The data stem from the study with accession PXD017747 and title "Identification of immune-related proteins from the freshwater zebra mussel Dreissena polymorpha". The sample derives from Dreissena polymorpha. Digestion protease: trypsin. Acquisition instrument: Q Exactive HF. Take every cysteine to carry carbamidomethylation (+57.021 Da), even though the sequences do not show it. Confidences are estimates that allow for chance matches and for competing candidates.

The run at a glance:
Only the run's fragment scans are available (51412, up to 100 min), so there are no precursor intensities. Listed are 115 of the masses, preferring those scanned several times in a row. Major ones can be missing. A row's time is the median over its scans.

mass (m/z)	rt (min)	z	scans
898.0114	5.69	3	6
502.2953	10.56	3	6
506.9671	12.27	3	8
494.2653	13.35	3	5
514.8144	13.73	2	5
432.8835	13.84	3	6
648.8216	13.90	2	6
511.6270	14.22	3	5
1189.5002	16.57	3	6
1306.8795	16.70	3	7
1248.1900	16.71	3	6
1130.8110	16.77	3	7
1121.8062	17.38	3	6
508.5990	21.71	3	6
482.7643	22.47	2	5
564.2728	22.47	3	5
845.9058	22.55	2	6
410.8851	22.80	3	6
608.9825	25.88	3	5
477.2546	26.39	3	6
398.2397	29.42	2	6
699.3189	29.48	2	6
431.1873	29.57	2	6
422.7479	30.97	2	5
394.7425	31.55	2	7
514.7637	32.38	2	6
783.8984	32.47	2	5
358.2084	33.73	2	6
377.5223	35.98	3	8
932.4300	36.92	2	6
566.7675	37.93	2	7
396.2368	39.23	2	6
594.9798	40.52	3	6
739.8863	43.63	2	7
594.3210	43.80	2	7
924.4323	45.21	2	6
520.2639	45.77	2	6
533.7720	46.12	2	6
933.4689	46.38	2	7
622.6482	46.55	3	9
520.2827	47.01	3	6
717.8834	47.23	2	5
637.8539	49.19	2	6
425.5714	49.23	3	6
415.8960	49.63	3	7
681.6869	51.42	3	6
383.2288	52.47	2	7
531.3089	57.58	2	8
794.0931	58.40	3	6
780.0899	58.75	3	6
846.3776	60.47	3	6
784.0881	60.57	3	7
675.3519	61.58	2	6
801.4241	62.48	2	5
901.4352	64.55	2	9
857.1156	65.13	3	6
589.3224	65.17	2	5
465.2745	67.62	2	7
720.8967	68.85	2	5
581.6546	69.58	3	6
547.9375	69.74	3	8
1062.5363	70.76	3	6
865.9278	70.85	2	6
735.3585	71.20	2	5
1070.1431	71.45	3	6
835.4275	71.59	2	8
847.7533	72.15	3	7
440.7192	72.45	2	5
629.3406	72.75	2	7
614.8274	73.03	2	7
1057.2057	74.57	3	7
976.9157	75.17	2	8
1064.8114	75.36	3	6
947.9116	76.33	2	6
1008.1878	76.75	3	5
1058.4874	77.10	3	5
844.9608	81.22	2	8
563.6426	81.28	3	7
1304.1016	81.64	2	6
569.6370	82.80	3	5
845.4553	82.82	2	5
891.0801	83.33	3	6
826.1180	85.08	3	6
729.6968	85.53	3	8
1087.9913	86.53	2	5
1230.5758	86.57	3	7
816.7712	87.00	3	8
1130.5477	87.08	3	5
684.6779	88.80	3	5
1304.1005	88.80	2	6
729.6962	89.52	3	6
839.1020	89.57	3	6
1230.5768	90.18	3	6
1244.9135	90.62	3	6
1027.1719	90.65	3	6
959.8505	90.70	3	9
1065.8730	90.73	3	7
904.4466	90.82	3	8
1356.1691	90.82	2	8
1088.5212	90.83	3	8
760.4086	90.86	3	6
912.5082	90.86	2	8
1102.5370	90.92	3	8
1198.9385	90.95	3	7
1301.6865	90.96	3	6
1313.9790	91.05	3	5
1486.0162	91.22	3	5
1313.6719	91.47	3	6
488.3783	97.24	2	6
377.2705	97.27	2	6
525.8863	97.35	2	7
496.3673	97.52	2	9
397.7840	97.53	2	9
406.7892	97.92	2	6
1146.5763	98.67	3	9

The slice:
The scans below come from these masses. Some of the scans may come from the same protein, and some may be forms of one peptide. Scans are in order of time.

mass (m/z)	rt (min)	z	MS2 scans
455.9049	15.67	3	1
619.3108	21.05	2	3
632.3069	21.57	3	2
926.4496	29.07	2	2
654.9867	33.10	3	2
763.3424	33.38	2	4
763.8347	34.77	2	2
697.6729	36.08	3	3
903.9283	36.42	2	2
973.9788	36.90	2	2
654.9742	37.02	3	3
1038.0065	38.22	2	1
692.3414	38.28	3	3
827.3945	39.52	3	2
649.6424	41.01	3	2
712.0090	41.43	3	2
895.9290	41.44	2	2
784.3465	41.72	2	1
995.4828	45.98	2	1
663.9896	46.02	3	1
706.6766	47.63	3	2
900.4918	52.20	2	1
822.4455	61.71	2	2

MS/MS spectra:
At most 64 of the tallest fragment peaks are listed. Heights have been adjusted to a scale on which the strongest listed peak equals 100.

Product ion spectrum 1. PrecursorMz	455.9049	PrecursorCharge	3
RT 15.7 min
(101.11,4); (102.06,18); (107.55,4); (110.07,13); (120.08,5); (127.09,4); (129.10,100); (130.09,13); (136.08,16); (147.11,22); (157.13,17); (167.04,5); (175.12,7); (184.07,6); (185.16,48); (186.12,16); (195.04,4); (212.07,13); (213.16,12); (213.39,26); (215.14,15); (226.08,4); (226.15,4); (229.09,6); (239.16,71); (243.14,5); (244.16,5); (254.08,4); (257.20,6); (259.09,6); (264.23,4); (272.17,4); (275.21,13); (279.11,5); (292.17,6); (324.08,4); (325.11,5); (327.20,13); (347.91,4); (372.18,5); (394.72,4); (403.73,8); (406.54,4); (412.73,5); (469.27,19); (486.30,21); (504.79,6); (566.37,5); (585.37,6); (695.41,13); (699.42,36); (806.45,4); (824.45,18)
Assigned peaks: 147.11: y1 +K, 275.21: y2 +K, 566.37: y4 +YK, 695.41: y5 +E, 824.45: y6 +E, 412.73: y6++, 469.27: y7++ +L, 504.79: y8++ +A, 229.09: b2 +NN, 129.10: y1-H2O, 130.09: y1-NH3, 257.20: y2-H2O, 403.73: y6-H2O++, 212.07: b2-NH3, 372.18: internal-LEE, 101.11: imm K, 102.06: imm E, 136.08: imm Y
Top candidate: NNEALEEYKKK (99%)

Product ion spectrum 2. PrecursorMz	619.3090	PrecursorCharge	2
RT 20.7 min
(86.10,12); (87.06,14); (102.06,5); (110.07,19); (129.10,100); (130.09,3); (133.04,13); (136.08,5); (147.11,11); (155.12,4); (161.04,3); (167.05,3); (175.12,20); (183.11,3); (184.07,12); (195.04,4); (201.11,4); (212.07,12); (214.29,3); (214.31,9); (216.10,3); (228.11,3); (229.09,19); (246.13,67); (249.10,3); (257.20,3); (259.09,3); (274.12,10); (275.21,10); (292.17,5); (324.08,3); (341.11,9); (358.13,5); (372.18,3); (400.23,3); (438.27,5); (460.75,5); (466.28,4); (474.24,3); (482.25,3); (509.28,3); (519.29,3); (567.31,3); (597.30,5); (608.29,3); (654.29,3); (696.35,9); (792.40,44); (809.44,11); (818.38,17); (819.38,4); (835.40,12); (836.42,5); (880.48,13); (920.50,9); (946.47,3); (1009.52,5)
Compared with scan 1, the neutral mass is about 128.09 Da lighter. Recurring here: that scan's b2, y1 and y2. Moved by the same mass: scan 1's y4 to 438.27 (y3 here), y5 to 567.31 (y4 here), y6 to 696.35 (y5 here).
Assigned peaks: 147.11: y1 +K, 275.21: y2 +K, 438.27: y3 +Y, 567.31: y4 +E, 696.35: y5 +E, 809.44: y6 +L, 880.48: y7 +A, 1009.52: y8 +E, 229.09: b2 +NN, 358.13: b3 +E, 129.10: y1-H2O, 130.09: y1-NH3, 257.20: y2-H2O, 212.07: b2-NH3, 341.11: b3-NH3, 87.06: a1, 372.18: internal-LEE, 86.10: imm L/I, 102.06: imm E, 136.08: imm Y
Top candidate: NNEALEEYKK (99%)

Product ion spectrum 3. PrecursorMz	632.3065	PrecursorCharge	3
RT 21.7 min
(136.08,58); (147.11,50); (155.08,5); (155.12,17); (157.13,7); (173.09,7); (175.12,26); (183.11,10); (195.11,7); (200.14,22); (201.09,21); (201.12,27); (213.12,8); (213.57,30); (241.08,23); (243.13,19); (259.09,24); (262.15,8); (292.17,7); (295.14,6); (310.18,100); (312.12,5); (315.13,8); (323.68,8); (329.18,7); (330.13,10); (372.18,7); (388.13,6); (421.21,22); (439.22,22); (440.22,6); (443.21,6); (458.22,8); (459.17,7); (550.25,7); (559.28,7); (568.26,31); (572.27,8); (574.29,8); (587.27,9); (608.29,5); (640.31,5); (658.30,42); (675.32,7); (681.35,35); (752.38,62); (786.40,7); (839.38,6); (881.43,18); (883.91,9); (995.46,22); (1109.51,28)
Assigned peaks: 147.11: y1 +K, 310.18: y2 +Y, 439.22: y3 +E, 568.26: y4 +E, 681.35: y5 +L, 752.38: y6 +A, 881.43: y7 +E, 995.46: y8 +N, 1109.51: y9 +N, 883.91: y15++, 200.14: b2 +KA, 329.18: b3 +E, 458.22: b4 +E, 587.27: b5 +E, 658.30: b6 +A, 786.40: b7 +K, 572.27: b10++ +NNE, 292.17: y2-H2O, 421.21: y3-H2O, 550.25: y4-H2O, 839.38: y14-H2O++, 183.11: b2-NH3, 440.22: b4-H2O, 173.09: internal-AE-CO, 201.09: internal-AE, 241.08: internal-EE-H2O, 243.13: internal-LE, 259.09: internal-EE, 312.12: internal-AEE-H2O, 315.13: internal-NEA, 330.13: internal-AEE, 372.18: internal-LEE, 443.21: internal-EALE, 136.08: imm Y
Top candidate: KAEEEAKNNEALEEYK (99%)

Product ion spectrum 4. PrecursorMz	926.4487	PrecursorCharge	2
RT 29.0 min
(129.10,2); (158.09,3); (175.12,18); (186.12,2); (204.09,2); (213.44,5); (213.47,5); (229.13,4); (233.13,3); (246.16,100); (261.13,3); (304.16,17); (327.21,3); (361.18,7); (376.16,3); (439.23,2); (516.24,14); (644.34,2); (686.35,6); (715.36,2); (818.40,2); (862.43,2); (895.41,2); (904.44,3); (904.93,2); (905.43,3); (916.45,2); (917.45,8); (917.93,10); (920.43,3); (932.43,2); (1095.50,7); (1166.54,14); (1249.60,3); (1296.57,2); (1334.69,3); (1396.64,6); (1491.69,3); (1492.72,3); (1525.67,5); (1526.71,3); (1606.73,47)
Assigned peaks: 175.12: y1 +R, 246.16: y2 +A, 361.18: y3 +D, 818.40: y7, 932.43: y8 +N, 1095.50: y9 +Y, 1166.54: y10 +A, 1396.64: y12 +TE, 1525.67: y13 +E, 327.21: b3 +VAR, 686.35: b6 +ETE, 920.43: b8 +AY, 1491.69: b13, 1606.73: b14 +D, 158.09: y1-NH3, 229.13: y2-NH3, 439.23: b4-NH3, 917.45: precursor-H2O++, 917.93: precursor-NH3++
Top candidate: VARETEAYNSQIEDAR (99%)
Likely interfering peptide: M[Oxidation]LDAEDM[Oxidation]VNSAKPDER (2+, m/z 926.90): 261.13: b2, 304.16: y2, 376.16: b3, 516.24: y4, 644.34: y5, 916.45: y8

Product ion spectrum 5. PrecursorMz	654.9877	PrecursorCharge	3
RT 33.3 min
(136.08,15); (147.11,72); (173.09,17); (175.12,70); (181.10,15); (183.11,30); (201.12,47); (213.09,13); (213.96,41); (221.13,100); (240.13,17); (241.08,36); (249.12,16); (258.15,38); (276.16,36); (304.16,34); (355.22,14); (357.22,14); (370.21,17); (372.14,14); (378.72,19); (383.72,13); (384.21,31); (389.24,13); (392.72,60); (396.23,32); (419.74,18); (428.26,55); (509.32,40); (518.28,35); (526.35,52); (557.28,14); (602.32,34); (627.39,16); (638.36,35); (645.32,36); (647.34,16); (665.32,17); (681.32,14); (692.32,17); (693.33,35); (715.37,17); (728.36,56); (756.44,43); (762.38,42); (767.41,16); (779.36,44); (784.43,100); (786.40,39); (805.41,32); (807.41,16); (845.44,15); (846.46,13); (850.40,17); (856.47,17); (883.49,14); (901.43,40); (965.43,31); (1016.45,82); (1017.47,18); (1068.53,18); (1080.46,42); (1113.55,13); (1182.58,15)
Assigned peaks: 147.11: y1 +K, 276.16: y2 +E, 389.24: y3 +L, 518.28: y4 +E, 665.32: y5 +M[Oxidation], 779.36: y6 +N, 850.40: y7 +A, 965.43: y8 +D, 1080.46: y9 +D, 526.35: b4, 784.43: b6 +EE, 392.72: b6++, 883.49: b7 +V, 1113.55: b9 +DD, 557.28: b9++, 258.15: y2-H2O, 786.40: y7-CH4SO, 1016.45: y9-CH4SO, 509.32: b4-NH3, 638.36: b5-NH3, 767.41: b6-NH3, 383.72: b6-H2O++, 384.21: b6-NH3++, 756.44: a6
Top candidate: RKLQEEVDDANM[Oxidation]ELEK (99%)

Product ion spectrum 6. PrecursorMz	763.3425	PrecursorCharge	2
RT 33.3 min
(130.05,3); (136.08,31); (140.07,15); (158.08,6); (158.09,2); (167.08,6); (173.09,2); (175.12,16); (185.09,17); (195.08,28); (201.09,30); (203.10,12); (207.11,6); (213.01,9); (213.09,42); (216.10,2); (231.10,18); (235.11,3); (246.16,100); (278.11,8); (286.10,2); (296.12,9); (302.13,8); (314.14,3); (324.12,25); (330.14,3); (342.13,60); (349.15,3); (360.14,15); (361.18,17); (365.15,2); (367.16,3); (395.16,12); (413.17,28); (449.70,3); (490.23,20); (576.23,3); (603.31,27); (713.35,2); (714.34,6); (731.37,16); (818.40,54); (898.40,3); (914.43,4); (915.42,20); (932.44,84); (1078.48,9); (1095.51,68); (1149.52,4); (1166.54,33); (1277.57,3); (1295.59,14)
Against scan 4, this peptide measures about 326.21 Da lighter. Recurring here: that scan's y1, y2, y3, y7, y8, y9 and y10. Shifted by that mass: scan 4's b6 to 360.14 (b3 here).
Assigned peaks: 175.12: y1 +R, 246.16: y2 +A, 361.18: y3 +D, 490.23: y4 +E, 603.31: y5 +I, 731.37: y6 +Q, 818.40: y7 +S, 932.44: y8 +N, 1095.51: y9 +Y, 1166.54: y10 +A, 1295.59: y11 +E, 231.10: b2 +ET, 360.14: b3 +E, 158.09: y1-NH3, 714.34: y6-NH3, 914.43: y8-H2O, 915.42: y8-NH3, 1078.48: y9-NH3, 1149.52: y10-NH3, 1277.57: y11-H2O, 213.09: b2-H2O, 342.13: b3-H2O, 413.17: b4-H2O, 576.23: b5-H2O, 203.10: a2, 173.09: internal-EA-CO, 201.09: internal-EA, 207.11: internal-AY-CO, 216.10: internal-SQ, 235.11: internal-AY, 278.11: internal-YN, 302.13: internal-TEA, 349.15: internal-AYN, 365.15: internal-YNS, 136.08: imm Y
Top candidate: ETEAYNSQIEDAR (99%)

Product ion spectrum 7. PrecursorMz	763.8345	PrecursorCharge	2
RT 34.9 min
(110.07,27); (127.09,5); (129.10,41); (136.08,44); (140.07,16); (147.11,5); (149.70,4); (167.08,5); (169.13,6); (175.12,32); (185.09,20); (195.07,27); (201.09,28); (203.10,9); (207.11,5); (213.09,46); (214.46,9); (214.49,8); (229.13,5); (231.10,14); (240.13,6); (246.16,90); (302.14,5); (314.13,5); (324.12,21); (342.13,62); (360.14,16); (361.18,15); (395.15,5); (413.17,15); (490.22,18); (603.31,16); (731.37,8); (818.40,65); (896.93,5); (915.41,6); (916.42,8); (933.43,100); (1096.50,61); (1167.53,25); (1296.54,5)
Relative to scan 6, this peptide measures about 0.98 Da heavier. Recurring here: scan 6's b3, y1, y2, y3, y4, y5, y6 and y7. Moved by the same mass: that scan's y8 to 933.43, y9 to 1096.50, y10 to 1167.53.
Assigned peaks: 175.12: y1 +R, 246.16: y2 +A, 361.18: y3 +D, 490.22: y4 +E, 603.31: y5 +I, 731.37: y6 +Q, 818.40: y7 +S, 933.43: y8 +N[Deamidated], 1096.50: y9 +Y, 1167.53: y10 +A, 231.10: b2 +ET, 360.14: b3 +E, 229.13: y2-NH3, 915.41: y8-H2O, 213.09: b2-H2O, 342.13: b3-H2O, 413.17: b4-H2O, 203.10: a2, 201.09: internal-EA, 302.14: internal-TEA, 136.08: imm Y
Top candidate: ETEAYN[Deamidated]SQIEDAR (99%)

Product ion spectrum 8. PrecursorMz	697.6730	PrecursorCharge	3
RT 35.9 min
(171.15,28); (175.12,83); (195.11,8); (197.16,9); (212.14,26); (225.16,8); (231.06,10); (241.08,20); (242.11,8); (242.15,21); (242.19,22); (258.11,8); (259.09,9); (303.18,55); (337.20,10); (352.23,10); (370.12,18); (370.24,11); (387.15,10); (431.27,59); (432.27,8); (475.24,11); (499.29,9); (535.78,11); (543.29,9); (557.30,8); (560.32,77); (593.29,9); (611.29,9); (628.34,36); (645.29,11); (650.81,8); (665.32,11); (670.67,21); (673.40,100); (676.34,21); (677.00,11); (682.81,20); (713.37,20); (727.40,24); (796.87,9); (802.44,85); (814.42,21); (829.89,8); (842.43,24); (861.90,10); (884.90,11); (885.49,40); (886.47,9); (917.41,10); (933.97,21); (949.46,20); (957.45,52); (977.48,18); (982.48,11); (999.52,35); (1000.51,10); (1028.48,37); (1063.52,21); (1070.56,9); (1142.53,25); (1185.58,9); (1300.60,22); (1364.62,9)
Assigned peaks: 175.12: y1 +R, 303.18: y2 +Q, 431.27: y3 +K, 560.32: y4 +E, 673.40: y5 +L, 337.20: y5++, 802.44: y6 +E, 949.46: y7 +M[Oxidation], 475.24: y7++, 1063.52: y8 +N, 1364.62: y11 +DDA, 682.81: y11++, 796.87: y13++ +EV, 242.19: b2 +KL, 370.24: b3 +Q, 499.29: b4 +E, 628.34: b5 +E, 727.40: b6 +V, 842.43: b7 +D, 957.45: b8 +D, 1028.48: b9 +A, 1142.53: b10 +N, 645.29: b11++ +M[Oxidation], 543.29: y4-NH3, 999.52: y8-CH4SO, 1070.56: y9-CH4SO, 1185.58: y10-CH4SO, 1300.60: y11-CH4SO, 650.81: y11-CH4SO++, 225.16: b2-NH3, 352.23: b3-H2O, 611.29: b5-NH3, 676.34: precursor-CH4SO+++, 231.06: internal-DD, 241.08: internal-EE-H2O, 242.15: internal-LQ, 258.11: internal-QE, 259.09: internal-EE, 387.15: internal-QEE
Top candidate: KLQEEVDDANM[Oxidation]ELEKQR (99%)

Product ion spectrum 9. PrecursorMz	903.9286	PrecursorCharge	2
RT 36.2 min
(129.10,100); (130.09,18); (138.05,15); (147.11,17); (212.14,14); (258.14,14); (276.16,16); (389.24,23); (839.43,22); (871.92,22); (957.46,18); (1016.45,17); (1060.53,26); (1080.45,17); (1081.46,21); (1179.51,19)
Against scan 5, this peptide measures about 156.10 Da lighter. Shared peaks include that scan's y1, y2, y3 and y9. Shifted by that mass: that scan's b9 to 957.46 (b8 here).
Assigned peaks: 147.11: y1 +K, 276.16: y2 +E, 389.24: y3 +L, 1080.45: y9, 1179.51: y10 +V, 957.46: b8, 129.10: y1-H2O, 130.09: y1-NH3, 258.14: y2-H2O, 871.92: precursor-CH4SO++, 1081.46: y9 iso1
Top candidate: KLQEEVDDANM[Oxidation]ELEK (90%)

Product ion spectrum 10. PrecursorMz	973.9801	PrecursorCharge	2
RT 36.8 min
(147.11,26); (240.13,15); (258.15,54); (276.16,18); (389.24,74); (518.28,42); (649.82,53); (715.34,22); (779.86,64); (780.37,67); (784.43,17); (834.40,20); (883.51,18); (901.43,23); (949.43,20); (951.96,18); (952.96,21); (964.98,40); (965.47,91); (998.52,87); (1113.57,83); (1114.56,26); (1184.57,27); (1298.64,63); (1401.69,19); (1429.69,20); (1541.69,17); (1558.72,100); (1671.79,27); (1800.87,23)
Against scan 5, the neutral mass is about 16.00 Da lighter. Shared peaks include scan 5's b6, b7, b9, y1, y2, y3 and y4. Moved by the same mass: that scan's y7 to 834.40, y8 to 949.43.
Assigned peaks: 147.11: y1 +K, 276.16: y2 +E, 389.24: y3 +L, 518.28: y4 +E, 834.40: y7 +ANM, 949.43: y8 +D, 784.43: b6, 883.51: b7 +V, 998.52: b8 +D, 1113.57: b9 +D, 1184.57: b10 +A, 1298.64: b11 +N, 649.82: b11++, 1429.69: b12 +M, 715.34: b12++, 1558.72: b13 +E, 779.86: b13++, 1671.79: b14 +L, 1800.87: b15 +E, 258.15: y2-H2O, 1541.69: b13-NH3, 964.98: precursor-H2O++, 965.47: precursor-NH3++, 780.37: b13++ iso1
Top candidate: RKLQEEVDDANMELEK (99%)

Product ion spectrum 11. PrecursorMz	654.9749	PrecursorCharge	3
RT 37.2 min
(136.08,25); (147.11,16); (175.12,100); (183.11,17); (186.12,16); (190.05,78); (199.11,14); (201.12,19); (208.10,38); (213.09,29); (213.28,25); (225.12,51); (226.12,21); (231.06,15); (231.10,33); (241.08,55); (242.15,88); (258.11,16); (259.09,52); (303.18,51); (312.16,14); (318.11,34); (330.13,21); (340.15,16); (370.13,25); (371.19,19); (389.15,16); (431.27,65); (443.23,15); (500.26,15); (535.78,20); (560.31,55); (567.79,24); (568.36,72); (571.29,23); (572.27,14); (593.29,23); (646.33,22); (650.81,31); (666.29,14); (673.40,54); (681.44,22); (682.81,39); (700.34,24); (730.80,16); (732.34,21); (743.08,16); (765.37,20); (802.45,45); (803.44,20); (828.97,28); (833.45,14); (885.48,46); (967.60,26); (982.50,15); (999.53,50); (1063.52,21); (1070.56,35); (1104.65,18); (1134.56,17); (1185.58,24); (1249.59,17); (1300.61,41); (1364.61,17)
Against scan 8, this peptide measures about 128.09 Da lighter. Shared peaks include scan 8's y2, y3, y4, y5, y6, y8, y11 and y11++. Moved by the same mass: that scan's b3 to 242.15 (b2 here), b4 to 371.19 (b3 here).
Assigned peaks: 175.12: y1 +R, 303.18: y2 +Q, 431.27: y3 +K, 560.31: y4 +E, 673.40: y5 +L, 802.45: y6 +E, 1063.52: y8 +NM[Oxidation], 1134.56: y9 +A, 567.79: y9++, 1249.59: y10 +D, 1364.61: y11 +D, 682.81: y11++, 732.34: y12++ +V, 242.15: b2 +LQ, 371.19: b3 +E, 885.48: y7-CH4SO, 999.53: y8-CH4SO, 1070.56: y9-CH4SO, 535.78: y9-CH4SO++, 1185.58: y10-CH4SO, 1300.61: y11-CH4SO, 650.81: y11-CH4SO++, 700.34: y12-CH4SO++, 225.12: b2-NH3, 330.13: internal-VDD
Top candidate: LQEEVDDANM[Oxidation]ELEKQR (99%)

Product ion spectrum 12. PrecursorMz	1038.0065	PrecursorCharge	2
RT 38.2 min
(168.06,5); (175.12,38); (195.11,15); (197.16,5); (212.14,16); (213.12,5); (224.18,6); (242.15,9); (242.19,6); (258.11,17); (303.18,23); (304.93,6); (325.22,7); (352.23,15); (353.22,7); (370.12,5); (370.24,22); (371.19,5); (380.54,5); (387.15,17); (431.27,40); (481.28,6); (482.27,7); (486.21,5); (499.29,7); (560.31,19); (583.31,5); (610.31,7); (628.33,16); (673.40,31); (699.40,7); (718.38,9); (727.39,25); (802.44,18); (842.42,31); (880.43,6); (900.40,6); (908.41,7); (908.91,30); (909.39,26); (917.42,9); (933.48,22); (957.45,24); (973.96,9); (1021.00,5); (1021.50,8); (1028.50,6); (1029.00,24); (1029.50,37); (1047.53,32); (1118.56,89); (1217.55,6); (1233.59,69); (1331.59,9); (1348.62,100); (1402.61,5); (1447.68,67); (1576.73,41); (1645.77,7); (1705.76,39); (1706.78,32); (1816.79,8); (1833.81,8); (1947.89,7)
Against scan 8, this peptide measures about 16.00 Da lighter. Recurring here: that scan's b7, b8, y1, y2, y3, y4, y5 and y6. Moved by the same mass: that scan's y7 to 933.48, y8 to 1047.53, y11 to 1348.62.
Assigned peaks: 175.12: y1 +R, 303.18: y2 +Q, 431.27: y3 +K, 560.31: y4 +E, 673.40: y5 +L, 802.44: y6 +E, 933.48: y7 +M, 1047.53: y8 +N, 1118.56: y9 +A, 1233.59: y10 +D, 1348.62: y11 +D, 1447.68: y12 +V, 1576.73: y13 +E, 1705.76: y14 +E, 1833.81: y15 +Q, 917.42: y15++, 973.96: y16++ +L, 242.19: b2 +KL, 370.24: b3 +Q, 499.29: b4 +E, 628.33: b5 +E, 727.39: b6 +V, 842.42: b7 +D, 957.45: b8 +D, 1402.61: b12, 1331.59: y11-NH3, 1816.79: y15-NH3, 908.41: y15-H2O++, 908.91: y15-NH3++, 224.18: b2-H2O, 352.23: b3-H2O, 353.22: b3-NH3, 481.28: b4-H2O, 482.27: b4-NH3, 610.31: b5-H2O, 699.40: a6, 1029.00: precursor-H2O++, 1029.50: precursor-NH3++, 242.15: internal-LQ, 258.11: internal-QE, 371.19: internal-LQE, 387.15: internal-QEE
Top candidate: KLQEEVDDANMELEKQR (99%)

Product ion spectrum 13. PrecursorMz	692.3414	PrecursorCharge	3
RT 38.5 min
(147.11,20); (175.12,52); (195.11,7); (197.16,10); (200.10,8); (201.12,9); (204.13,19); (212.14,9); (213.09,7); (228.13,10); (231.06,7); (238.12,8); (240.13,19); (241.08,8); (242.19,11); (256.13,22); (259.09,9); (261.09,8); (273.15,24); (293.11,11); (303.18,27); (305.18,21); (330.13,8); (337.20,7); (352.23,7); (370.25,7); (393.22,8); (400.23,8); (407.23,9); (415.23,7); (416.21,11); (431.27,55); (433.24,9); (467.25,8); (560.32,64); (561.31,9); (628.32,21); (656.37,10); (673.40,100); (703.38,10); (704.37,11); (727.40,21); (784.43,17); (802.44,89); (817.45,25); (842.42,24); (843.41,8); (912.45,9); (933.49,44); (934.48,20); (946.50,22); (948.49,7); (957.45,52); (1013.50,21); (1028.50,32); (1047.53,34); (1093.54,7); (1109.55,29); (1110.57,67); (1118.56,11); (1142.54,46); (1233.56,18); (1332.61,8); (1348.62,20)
The same neutral mass as scan 12, in a different charge state and at about the same time. Recurring here: scan 12's y3, y4, y5, y6, y7, y8, y9 and y11.
Assigned peaks: 175.12: y1 +R, 303.18: y2 +Q, 431.27: y3 +K, 560.32: y4 +E, 673.40: y5 +L, 337.20: y5++, 802.44: y6 +E, 933.49: y7 +M, 467.25: y7++, 1047.53: y8 +N, 1118.56: y9 +A, 1348.62: y11 +DD, 242.19: b2 +KL, 370.25: b3 +Q, 628.32: b5 +EE, 727.40: b6 +V, 842.42: b7 +D, 957.45: b8 +D, 1028.50: b9 +A, 1142.54: b10 +N, 656.37: y5-NH3, 784.43: y6-H2O, 352.23: b3-H2O, 231.06: internal-DD, 241.08: internal-EE-H2O, 259.09: internal-EE, 261.09: internal-ME
Top candidate: KLQEEVDDANMELEKQR (99%)

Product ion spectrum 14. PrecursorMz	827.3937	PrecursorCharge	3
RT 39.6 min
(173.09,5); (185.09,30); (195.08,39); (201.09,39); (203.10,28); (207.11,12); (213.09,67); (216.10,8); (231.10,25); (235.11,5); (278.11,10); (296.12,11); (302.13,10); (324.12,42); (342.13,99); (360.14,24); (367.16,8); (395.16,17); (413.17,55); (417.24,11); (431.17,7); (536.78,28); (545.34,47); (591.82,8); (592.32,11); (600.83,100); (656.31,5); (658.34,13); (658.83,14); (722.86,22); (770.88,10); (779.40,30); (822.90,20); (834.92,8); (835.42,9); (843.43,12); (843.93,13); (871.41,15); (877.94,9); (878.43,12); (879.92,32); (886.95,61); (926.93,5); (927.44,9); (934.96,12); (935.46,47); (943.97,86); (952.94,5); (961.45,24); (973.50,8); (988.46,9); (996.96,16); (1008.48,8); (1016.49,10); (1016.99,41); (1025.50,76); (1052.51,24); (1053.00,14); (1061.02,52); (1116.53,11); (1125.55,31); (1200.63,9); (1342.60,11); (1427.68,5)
Relative to scan 6, this peptide measures about 954.49 Da heavier. The peaks in common include scan 6's b2 and b3. Moved by the same mass: that scan's y2 to 1200.63 (y10 here).
Assigned peaks: 545.34: y4, 973.50: y8, 1200.63: y10 +AR, 600.83: y10++, 658.34: y11++ +D, 722.86: y12++ +E, 779.40: y13++ +I, 843.43: y14++ +Q, 886.95: y15++ +S, 943.97: y16++ +N, 1025.50: y17++ +Y, 1061.02: y18++ +A, 1125.55: y19++ +E, 231.10: b2 +ET, 360.14: b3 +E, 431.17: b4 +A, 591.82: y10-H2O++, 592.32: y10-NH3++, 1427.68: y12-NH3, 770.88: y13-NH3++, 834.92: y14-NH3++, 877.94: y15-H2O++, 878.43: y15-NH3++, 934.96: y16-H2O++, 935.46: y16-NH3++, 1016.49: y17-H2O++, 1016.99: y17-NH3++, 1052.51: y18-NH3++, 1116.53: y19-H2O++, 213.09: b2-H2O, 342.13: b3-H2O, 413.17: b4-H2O, 203.10: a2, 173.09: internal-EA-CO, 201.09: internal-EA, 207.11: internal-AY-CO, 216.10: internal-SQ, 235.11: internal-AY, 278.11: internal-YN, 302.13: internal-TEA, 658.83: y11++ iso1, 835.42: y14-NH3++ iso1, 843.93: y14++ iso1
Top candidate: ETEAYNSQIEDARNAQDRLEK (99%)

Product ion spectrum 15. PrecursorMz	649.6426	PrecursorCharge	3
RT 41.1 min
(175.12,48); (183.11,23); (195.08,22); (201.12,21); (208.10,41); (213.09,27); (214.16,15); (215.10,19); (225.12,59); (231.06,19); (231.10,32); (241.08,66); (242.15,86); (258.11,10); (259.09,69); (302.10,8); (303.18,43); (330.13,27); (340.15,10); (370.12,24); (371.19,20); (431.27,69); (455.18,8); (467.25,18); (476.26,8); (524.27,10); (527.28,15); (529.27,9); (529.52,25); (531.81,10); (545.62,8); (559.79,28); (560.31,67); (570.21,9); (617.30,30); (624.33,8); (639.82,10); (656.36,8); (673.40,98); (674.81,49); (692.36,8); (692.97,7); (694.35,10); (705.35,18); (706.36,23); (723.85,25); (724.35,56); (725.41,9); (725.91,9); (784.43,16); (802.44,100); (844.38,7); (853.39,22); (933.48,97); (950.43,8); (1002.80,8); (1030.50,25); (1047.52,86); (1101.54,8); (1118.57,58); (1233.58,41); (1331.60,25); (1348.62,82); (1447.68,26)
Compared with scan 11, the neutral mass is about 16.00 Da lighter. The peaks in common include that scan's b2, b3, y1, y2, y3, y4, y5 and y6. Moved by the same mass, divided by the ion's charge: scan 11's y8 to 1047.52, y9 to 1118.57, y9++ to 559.79, y10 to 1233.58, y11 to 1348.62.
Assigned peaks: 175.12: y1 +R, 303.18: y2 +Q, 431.27: y3 +K, 560.31: y4 +E, 673.40: y5 +L, 802.44: y6 +E, 933.48: y7 +M, 467.25: y7++, 1047.52: y8 +N, 524.27: y8++, 1118.57: y9 +A, 559.79: y9++, 1233.58: y10 +D, 617.30: y10++, 1348.62: y11 +D, 674.81: y11++, 1447.68: y12 +V, 724.35: y12++, 853.39: y14++ +EE, 242.15: b2 +LQ, 371.19: b3 +E, 784.43: y6-H2O, 1030.50: y8-NH3, 1101.54: y9-NH3, 1331.60: y11-NH3, 844.38: y14-H2O++, 225.12: b2-NH3, 214.16: a2, 215.10: internal-VD, 231.06: internal-DD, 231.10: internal-EE-CO, 241.08: internal-EE-H2O, 258.11: internal-QE, 259.09: internal-EE, 302.10: internal-DDA, 330.13: internal-VDD
Top candidate: LQEEVDDANMELEKQR (99%)

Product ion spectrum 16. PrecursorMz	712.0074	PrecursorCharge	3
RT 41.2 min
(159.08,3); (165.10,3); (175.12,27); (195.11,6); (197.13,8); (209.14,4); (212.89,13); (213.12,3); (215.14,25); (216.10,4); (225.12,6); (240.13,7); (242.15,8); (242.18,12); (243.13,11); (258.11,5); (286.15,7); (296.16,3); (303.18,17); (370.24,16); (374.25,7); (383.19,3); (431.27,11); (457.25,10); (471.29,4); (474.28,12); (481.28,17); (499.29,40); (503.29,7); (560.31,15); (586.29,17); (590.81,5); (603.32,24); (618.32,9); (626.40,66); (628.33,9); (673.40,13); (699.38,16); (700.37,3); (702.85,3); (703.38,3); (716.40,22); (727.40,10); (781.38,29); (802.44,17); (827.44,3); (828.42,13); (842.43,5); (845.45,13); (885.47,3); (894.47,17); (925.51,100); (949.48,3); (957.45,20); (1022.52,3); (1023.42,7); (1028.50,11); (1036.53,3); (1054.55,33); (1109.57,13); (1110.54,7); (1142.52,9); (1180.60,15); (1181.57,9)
Against scan 8, this peptide measures about 43.00 Da heavier. Shared peaks include that scan's b5, b6, b7, b8, b9, b10, y1 and y2. Shifted by that mass: that scan's y3 to 474.28, y4 to 603.32, y5 to 716.40, y6 to 845.45.
Assigned peaks: 175.12: y1 +R, 303.18: y2 +Q, 474.28: y3 +K[Carbamyl], 603.32: y4 +E, 716.40: y5 +L, 845.45: y6 +E, 242.18: b2 +KL, 370.24: b3 +Q, 499.29: b4 +E, 628.33: b5 +E, 727.40: b6 +V, 842.43: b7 +D, 957.45: b8 +D, 1028.50: b9 +A, 1142.52: b10 +N, 286.15: y2-NH3, 457.25: y3-NH3, 586.29: y4-NH3, 699.38: y5-NH3, 827.44: y6-H2O, 828.42: y6-NH3, 481.28: b4-H2O, 471.29: a4
Top candidate: KLQEEVDDANM[Oxidation]ELEK[Carbamyl]QR (90%)

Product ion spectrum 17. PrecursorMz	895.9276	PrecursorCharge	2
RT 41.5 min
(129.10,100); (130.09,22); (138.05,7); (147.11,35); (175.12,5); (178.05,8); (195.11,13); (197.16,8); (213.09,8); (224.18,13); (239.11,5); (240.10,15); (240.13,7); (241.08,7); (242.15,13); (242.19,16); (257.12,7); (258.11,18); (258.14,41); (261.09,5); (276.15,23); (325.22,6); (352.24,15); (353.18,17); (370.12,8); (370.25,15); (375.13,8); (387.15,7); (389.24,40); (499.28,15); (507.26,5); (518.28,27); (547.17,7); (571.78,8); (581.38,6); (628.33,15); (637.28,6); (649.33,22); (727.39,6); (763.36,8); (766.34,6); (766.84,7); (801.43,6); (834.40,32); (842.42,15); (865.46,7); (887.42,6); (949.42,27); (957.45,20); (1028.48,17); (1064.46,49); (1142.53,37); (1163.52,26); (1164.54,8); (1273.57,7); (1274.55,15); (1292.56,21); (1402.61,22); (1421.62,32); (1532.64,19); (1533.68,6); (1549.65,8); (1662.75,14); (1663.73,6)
Against scan 9, the neutral mass is about 16.00 Da lighter. Shared peaks include that scan's b8, y1, y2 and y3. Moved by the same mass: that scan's y9 to 1064.46, y10 to 1163.52.
Assigned peaks: 147.11: y1 +K, 276.15: y2 +E, 389.24: y3 +L, 518.28: y4 +E, 649.33: y5 +M, 763.36: y6 +N, 834.40: y7 +A, 949.42: y8 +D, 1064.46: y9 +D, 1163.52: y10 +V, 1292.56: y11 +E, 1421.62: y12 +E, 1549.65: y13 +Q, 1662.75: y14 +L, 242.19: b2 +KL, 370.25: b3 +Q, 499.28: b4 +E, 628.33: b5 +E, 727.39: b6 +V, 842.42: b7 +D, 957.45: b8 +D, 1028.48: b9 +A, 1142.53: b10 +N, 571.78: b10++, 1273.57: b11 +M, 637.28: b11++, 1402.61: b12 +E, 129.10: y1-H2O, 130.09: y1-NH3, 258.14: y2-H2O, 1274.55: y11-H2O, 1532.64: y13-NH3, 766.34: y13-H2O++, 766.84: y13-NH3++, 224.18: b2-H2O, 352.24: b3-H2O, 887.42: precursor-NH3++, 240.10: internal-QE-H2O, 242.15: internal-LQ, 258.11: internal-QE, 261.09: internal-ME, 375.13: internal-NME, 387.15: internal-QEE
Top candidate: KLQEEVDDANMELEK (99%)

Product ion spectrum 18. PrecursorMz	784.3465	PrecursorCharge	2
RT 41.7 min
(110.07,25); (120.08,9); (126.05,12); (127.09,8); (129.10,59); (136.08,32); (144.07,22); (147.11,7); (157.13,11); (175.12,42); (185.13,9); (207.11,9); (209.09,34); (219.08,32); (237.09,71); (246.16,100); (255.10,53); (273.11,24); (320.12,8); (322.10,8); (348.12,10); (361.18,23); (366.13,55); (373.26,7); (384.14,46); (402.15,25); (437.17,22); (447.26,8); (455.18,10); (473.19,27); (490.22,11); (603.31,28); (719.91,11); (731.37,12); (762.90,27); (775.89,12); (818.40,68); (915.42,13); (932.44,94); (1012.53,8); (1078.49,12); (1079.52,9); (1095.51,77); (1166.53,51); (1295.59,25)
Against scan 6, this peptide measures about 42.01 Da heavier. Recurring here: that scan's y4, y5, y6, y7, y8, y9, y10 and y11. Moved by the same mass: scan 6's b2 to 273.11, b3 to 402.15.
Assigned peaks: 175.12: y1 +R, 246.16: y2 +A, 361.18: y3 +D, 490.22: y4 +E, 603.31: y5 +I, 731.37: y6 +Q, 818.40: y7 +S, 932.44: y8 +N, 1095.51: y9 +Y, 1166.53: y10 +A, 1295.59: y11 +E, 273.11: b2 +[Acetyl]-ET, 402.15: b3 +E, 473.19: b4 +A, 915.42: y8-NH3, 255.10: b2-H2O, 384.14: b3-H2O, 455.18: b4-H2O, 144.07: a1, 136.08: imm Y
Top candidate: [Acetyl]-ETEAYNSQIEDAR (85%) / something else (15%)

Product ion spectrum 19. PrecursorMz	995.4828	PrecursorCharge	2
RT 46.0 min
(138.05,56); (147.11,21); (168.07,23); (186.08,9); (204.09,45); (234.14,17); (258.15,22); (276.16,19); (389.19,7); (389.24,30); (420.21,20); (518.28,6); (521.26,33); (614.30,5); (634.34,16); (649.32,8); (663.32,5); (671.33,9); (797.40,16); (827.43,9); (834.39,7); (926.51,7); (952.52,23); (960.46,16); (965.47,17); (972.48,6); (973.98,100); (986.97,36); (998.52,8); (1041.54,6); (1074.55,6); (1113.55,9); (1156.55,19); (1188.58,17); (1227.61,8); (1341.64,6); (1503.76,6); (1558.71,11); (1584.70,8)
Against scan 10, this peptide measures about 43.01 Da heavier. Shared peaks include that scan's y1, y2, y3, y4 and y7. Moved by the same mass: scan 10's b6 to 827.43, b7 to 926.51, b8 to 1041.54, b9 to 1156.55, b11 to 1341.64.
Assigned peaks: 147.11: y1 +K, 276.16: y2 +E, 389.24: y3 +L, 518.28: y4 +E, 649.32: y5 +M, 834.39: y7 +AN, 827.43: b6, 926.51: b7 +V, 1041.54: b8 +D, 1156.55: b9 +D, 1227.61: b10 +A, 614.30: b10++, 1341.64: b11 +N, 671.33: b11++, 258.15: y2-H2O, 1584.70: b13-NH3, 986.97: precursor-NH3++
Top candidate: RK[Carbamyl]LQEEVDDANMELEK (85%) / something else (15%)

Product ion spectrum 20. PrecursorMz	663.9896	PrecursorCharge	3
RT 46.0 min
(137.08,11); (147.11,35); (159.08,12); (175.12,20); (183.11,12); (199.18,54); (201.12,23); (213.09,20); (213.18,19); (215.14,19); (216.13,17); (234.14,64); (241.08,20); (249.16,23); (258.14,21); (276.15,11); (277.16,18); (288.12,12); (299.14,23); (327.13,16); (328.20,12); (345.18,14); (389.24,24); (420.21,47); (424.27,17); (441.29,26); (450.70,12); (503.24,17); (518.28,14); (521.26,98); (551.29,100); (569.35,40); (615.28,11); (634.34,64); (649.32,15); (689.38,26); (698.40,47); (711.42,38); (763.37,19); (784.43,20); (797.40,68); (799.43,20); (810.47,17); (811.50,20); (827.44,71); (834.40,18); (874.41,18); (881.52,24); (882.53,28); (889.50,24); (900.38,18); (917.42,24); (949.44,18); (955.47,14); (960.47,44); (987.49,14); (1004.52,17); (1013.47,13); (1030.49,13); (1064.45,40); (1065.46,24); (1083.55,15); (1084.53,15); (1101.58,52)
Same neutral mass as scan 19, at another charge and at about the same time. Shared peaks include that scan's b6, y1, y2, y3, y4, y5 and y7.
Assigned peaks: 147.11: y1 +K, 276.15: y2 +E, 389.24: y3 +L, 518.28: y4 +E, 649.32: y5 +M, 763.37: y6 +N, 834.40: y7 +A, 949.44: y8 +D, 1064.45: y9 +D, 917.42: y15++, 328.20: b2 +RK[Carbamyl], 441.29: b3 +L, 569.35: b4 +Q, 698.40: b5 +E, 827.44: b6 +E, 258.14: y2-H2O, 424.27: b3-NH3
Top candidate: RK[Carbamyl]LQEEVDDANMELEK (85%) / something else (15%)

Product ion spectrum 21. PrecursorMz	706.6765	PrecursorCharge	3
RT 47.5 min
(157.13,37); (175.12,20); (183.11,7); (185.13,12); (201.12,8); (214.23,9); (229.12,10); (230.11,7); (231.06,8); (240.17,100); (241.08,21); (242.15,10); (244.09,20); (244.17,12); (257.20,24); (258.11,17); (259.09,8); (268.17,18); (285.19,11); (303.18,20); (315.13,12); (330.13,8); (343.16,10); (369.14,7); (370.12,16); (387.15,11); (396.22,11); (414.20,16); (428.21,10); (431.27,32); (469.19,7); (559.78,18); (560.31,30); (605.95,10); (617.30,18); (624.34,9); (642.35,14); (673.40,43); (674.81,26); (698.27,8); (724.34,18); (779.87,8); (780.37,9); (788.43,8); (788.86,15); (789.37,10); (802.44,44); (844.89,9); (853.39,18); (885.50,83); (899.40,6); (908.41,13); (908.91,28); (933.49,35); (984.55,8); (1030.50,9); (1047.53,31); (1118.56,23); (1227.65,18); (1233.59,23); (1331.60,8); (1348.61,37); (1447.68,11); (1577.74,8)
Relative to scan 13, the neutral mass is about 43.01 Da heavier. The peaks in common include that scan's y3, y4, y5, y6, y7, y8, y9 and y11. Shifted by that mass: scan 13's b2 to 285.19.
Assigned peaks: 175.12: y1 +R, 303.18: y2 +Q, 431.27: y3 +K, 560.31: y4 +E, 673.40: y5 +L, 802.44: y6 +E, 933.49: y7 +M, 1047.53: y8 +N, 1118.56: y9 +A, 559.78: y9++, 1233.59: y10 +D, 617.30: y10++, 1348.61: y11 +D, 674.81: y11++, 1447.68: y12 +V, 724.34: y12++, 788.86: y13++ +E, 853.39: y14++ +E, 285.19: b2 +K[Carbamyl]L, 1030.50: y8-NH3, 1331.60: y11-NH3, 908.91: y15-NH3++, 268.17: b2-NH3, 396.22: b3-NH3, 257.20: a2, 201.12: internal-EV-CO, 229.12: internal-EV, 230.11: internal-QE-CO, 231.06: internal-DD, 241.08: internal-EE-H2O, 242.15: internal-LQ, 258.11: internal-QE, 259.09: internal-EE, 330.13: internal-VDD, 369.14: internal-QEE-H2O, 387.15: internal-QEE
Top candidate: K[Carbamyl]LQEEVDDANMELEKQR (80%) / [Carbamyl]-KLQEEVDDANMELEKQR (10%)
Positional isomers that this scan does not fully resolve.

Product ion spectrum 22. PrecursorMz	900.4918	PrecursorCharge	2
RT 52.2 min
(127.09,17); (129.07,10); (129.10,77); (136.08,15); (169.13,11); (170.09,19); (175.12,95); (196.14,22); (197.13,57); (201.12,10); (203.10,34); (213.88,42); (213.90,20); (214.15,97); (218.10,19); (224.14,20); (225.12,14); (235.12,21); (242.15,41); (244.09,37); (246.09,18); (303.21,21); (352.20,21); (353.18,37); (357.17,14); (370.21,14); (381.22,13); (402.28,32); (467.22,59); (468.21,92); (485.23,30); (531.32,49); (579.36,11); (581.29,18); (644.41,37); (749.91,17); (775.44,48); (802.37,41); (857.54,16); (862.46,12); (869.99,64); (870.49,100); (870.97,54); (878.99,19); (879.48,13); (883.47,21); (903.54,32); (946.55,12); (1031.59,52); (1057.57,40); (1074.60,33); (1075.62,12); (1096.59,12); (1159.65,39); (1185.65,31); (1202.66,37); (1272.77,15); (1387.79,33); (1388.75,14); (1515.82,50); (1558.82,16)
Assigned peaks: 175.12: y1 +R, 303.21: y2 +K, 402.28: y3 +V, 531.32: y4 +E, 644.41: y5 +I, 775.44: y6 +M, 946.55: y7 +K[Carbamyl], 1074.60: y8 +Q, 1202.66: y9 +Q, 1558.82: y12 +QDL, 242.15: b2 +QI, 370.21: b3 +Q, 485.23: b4 +D, 1057.57: y8-NH3, 224.14: b2-H2O, 225.12: b2-NH3, 352.20: b3-H2O, 353.18: b3-NH3, 467.22: b4-H2O, 468.21: b4-NH3, 581.29: b5-NH3, 214.15: a2, 244.09: internal-QD, 357.17: internal-IQD
Top candidate: QIQDLQQK[Carbamyl]MIEVKR (85%) / something else (15%)

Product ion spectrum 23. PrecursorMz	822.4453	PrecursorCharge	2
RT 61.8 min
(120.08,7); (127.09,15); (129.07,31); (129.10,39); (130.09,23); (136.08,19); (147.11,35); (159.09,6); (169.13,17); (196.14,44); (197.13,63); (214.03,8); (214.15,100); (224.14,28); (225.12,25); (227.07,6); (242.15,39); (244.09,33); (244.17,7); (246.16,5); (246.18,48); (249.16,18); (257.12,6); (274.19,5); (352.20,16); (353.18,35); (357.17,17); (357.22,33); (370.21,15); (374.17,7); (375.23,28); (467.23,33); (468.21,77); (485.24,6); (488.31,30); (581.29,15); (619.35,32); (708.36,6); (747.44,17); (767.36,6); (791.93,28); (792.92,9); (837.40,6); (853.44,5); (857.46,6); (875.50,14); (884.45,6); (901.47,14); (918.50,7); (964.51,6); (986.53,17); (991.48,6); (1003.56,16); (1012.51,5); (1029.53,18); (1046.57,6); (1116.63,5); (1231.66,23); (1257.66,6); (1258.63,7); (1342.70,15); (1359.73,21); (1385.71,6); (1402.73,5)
Relative to scan 22, this peptide measures about 156.09 Da lighter. Recurring here: that scan's b2, b3 and b4. Moved by the same mass: that scan's y3 to 246.18 (y2 here), y4 to 375.23 (y3 here), y5 to 488.31 (y4 here), y6 to 619.35 (y5 here), y8 to 918.50 (y7 here).
Assigned peaks: 147.11: y1 +K, 246.18: y2 +V, 375.23: y3 +E, 488.31: y4 +I, 619.35: y5 +M, 918.50: y7 +QK[Carbamyl], 1046.57: y8 +Q, 1402.73: y11 +QDL, 242.15: b2 +QI, 370.21: b3 +Q, 485.24: b4 +D, 129.10: y1-H2O, 130.09: y1-NH3, 357.22: y3-H2O, 901.47: y7-NH3, 1029.53: y8-NH3, 1257.66: y10-NH3, 1385.71: y11-NH3, 224.14: b2-H2O, 225.12: b2-NH3, 352.20: b3-H2O, 353.18: b3-NH3, 467.23: b4-H2O, 468.21: b4-NH3, 581.29: b5-NH3, 708.36: b6-H2O, 214.15: a2, 244.09: internal-QD, 257.12: internal-QQ, 374.17: internal-MIE
Top candidate: QIQDLQQK[Carbamyl]MIEVK (85%) / something else (15%)

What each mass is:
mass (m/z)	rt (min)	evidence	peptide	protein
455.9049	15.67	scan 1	NNEALEEYKKK	Myosin motor domain-containing protein (A0A9D4RDQ0)
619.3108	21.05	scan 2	NNEALEEYKK	Myosin motor domain-containing protein (A0A9D4RDQ0)
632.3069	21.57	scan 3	KAEEEAKNNEALEEYK	Myosin motor domain-containing protein (A0A9D4RDQ0)
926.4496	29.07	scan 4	VARETEAYNSQIEDAR	Myosin motor domain-containing protein (A0A9D4RDQ0)
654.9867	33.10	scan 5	RKLQEEVDDANM[Oxidation]ELEK	Myosin motor domain-containing protein (A0A9D4RDQ0)
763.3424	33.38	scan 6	ETEAYNSQIEDAR	Myosin motor domain-containing protein (A0A9D4RDQ0)
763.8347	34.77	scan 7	ETEAYN[Deamidated]SQIEDAR	Myosin motor domain-containing protein (A0A9D4RDQ0)
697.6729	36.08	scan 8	KLQEEVDDANM[Oxidation]ELEKQR	Myosin motor domain-containing protein (A0A9D4RDQ0)
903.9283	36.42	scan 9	KLQEEVDDANM[Oxidation]ELEK	Myosin motor domain-containing protein (A0A9D4RDQ0)
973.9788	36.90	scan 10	RKLQEEVDDANMELEK	Myosin motor domain-containing protein (A0A9D4RDQ0)
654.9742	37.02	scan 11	LQEEVDDANM[Oxidation]ELEKQR	Myosin motor domain-containing protein (A0A9D4RDQ0)
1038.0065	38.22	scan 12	KLQEEVDDANMELEKQR	Myosin motor domain-containing protein (A0A9D4RDQ0)
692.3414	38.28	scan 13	KLQEEVDDANMELEKQR	Myosin motor domain-containing protein (A0A9D4RDQ0)
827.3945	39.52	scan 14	ETEAYNSQIEDARNAQDRLEK	Myosin motor domain-containing protein (A0A9D4RDQ0)
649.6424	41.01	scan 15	LQEEVDDANMELEKQR	Myosin motor domain-containing protein (A0A9D4RDQ0)
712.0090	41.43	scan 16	KLQEEVDDANM[Oxidation]ELEK[Carbamyl]QR	Myosin motor domain-containing protein (A0A9D4RDQ0)
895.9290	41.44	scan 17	KLQEEVDDANMELEK	Myosin motor domain-containing protein (A0A9D4RDQ0)
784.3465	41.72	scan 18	[Acetyl]-ETEAYNSQIEDAR	Myosin motor domain-containing protein (A0A9D4RDQ0)
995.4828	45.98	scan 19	RK[Carbamyl]LQEEVDDANMELEK	Myosin motor domain-containing protein (A0A9D4RDQ0)
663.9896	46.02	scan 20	RK[Carbamyl]LQEEVDDANMELEK	Myosin motor domain-containing protein (A0A9D4RDQ0)
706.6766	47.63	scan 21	K[Carbamyl]LQEEVDDANMELEKQR (site uncertain)	Myosin motor domain-containing protein (A0A9D4RDQ0)
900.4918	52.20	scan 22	QIQDLQQK[Carbamyl]MIEVKR	Myosin motor domain-containing protein (A0A9D4RDQ0)
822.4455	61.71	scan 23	QIQDLQQK[Carbamyl]MIEVK	Myosin motor domain-containing protein (A0A9D4RDQ0)

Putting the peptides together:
- Scans 1, 2, 3, 4, 5, 6, 7, 8, 9, 10, 11, 12, 13, 14, 15, 16, 17, 18, 19, 20, 21, 22 and 23: 12 peptides of Myosin motor domain-containing protein (DPMN_026642, A0A9D4RDQ0). These scans cover residues 1258-1313 and 1316-1333 of its 1856 residues.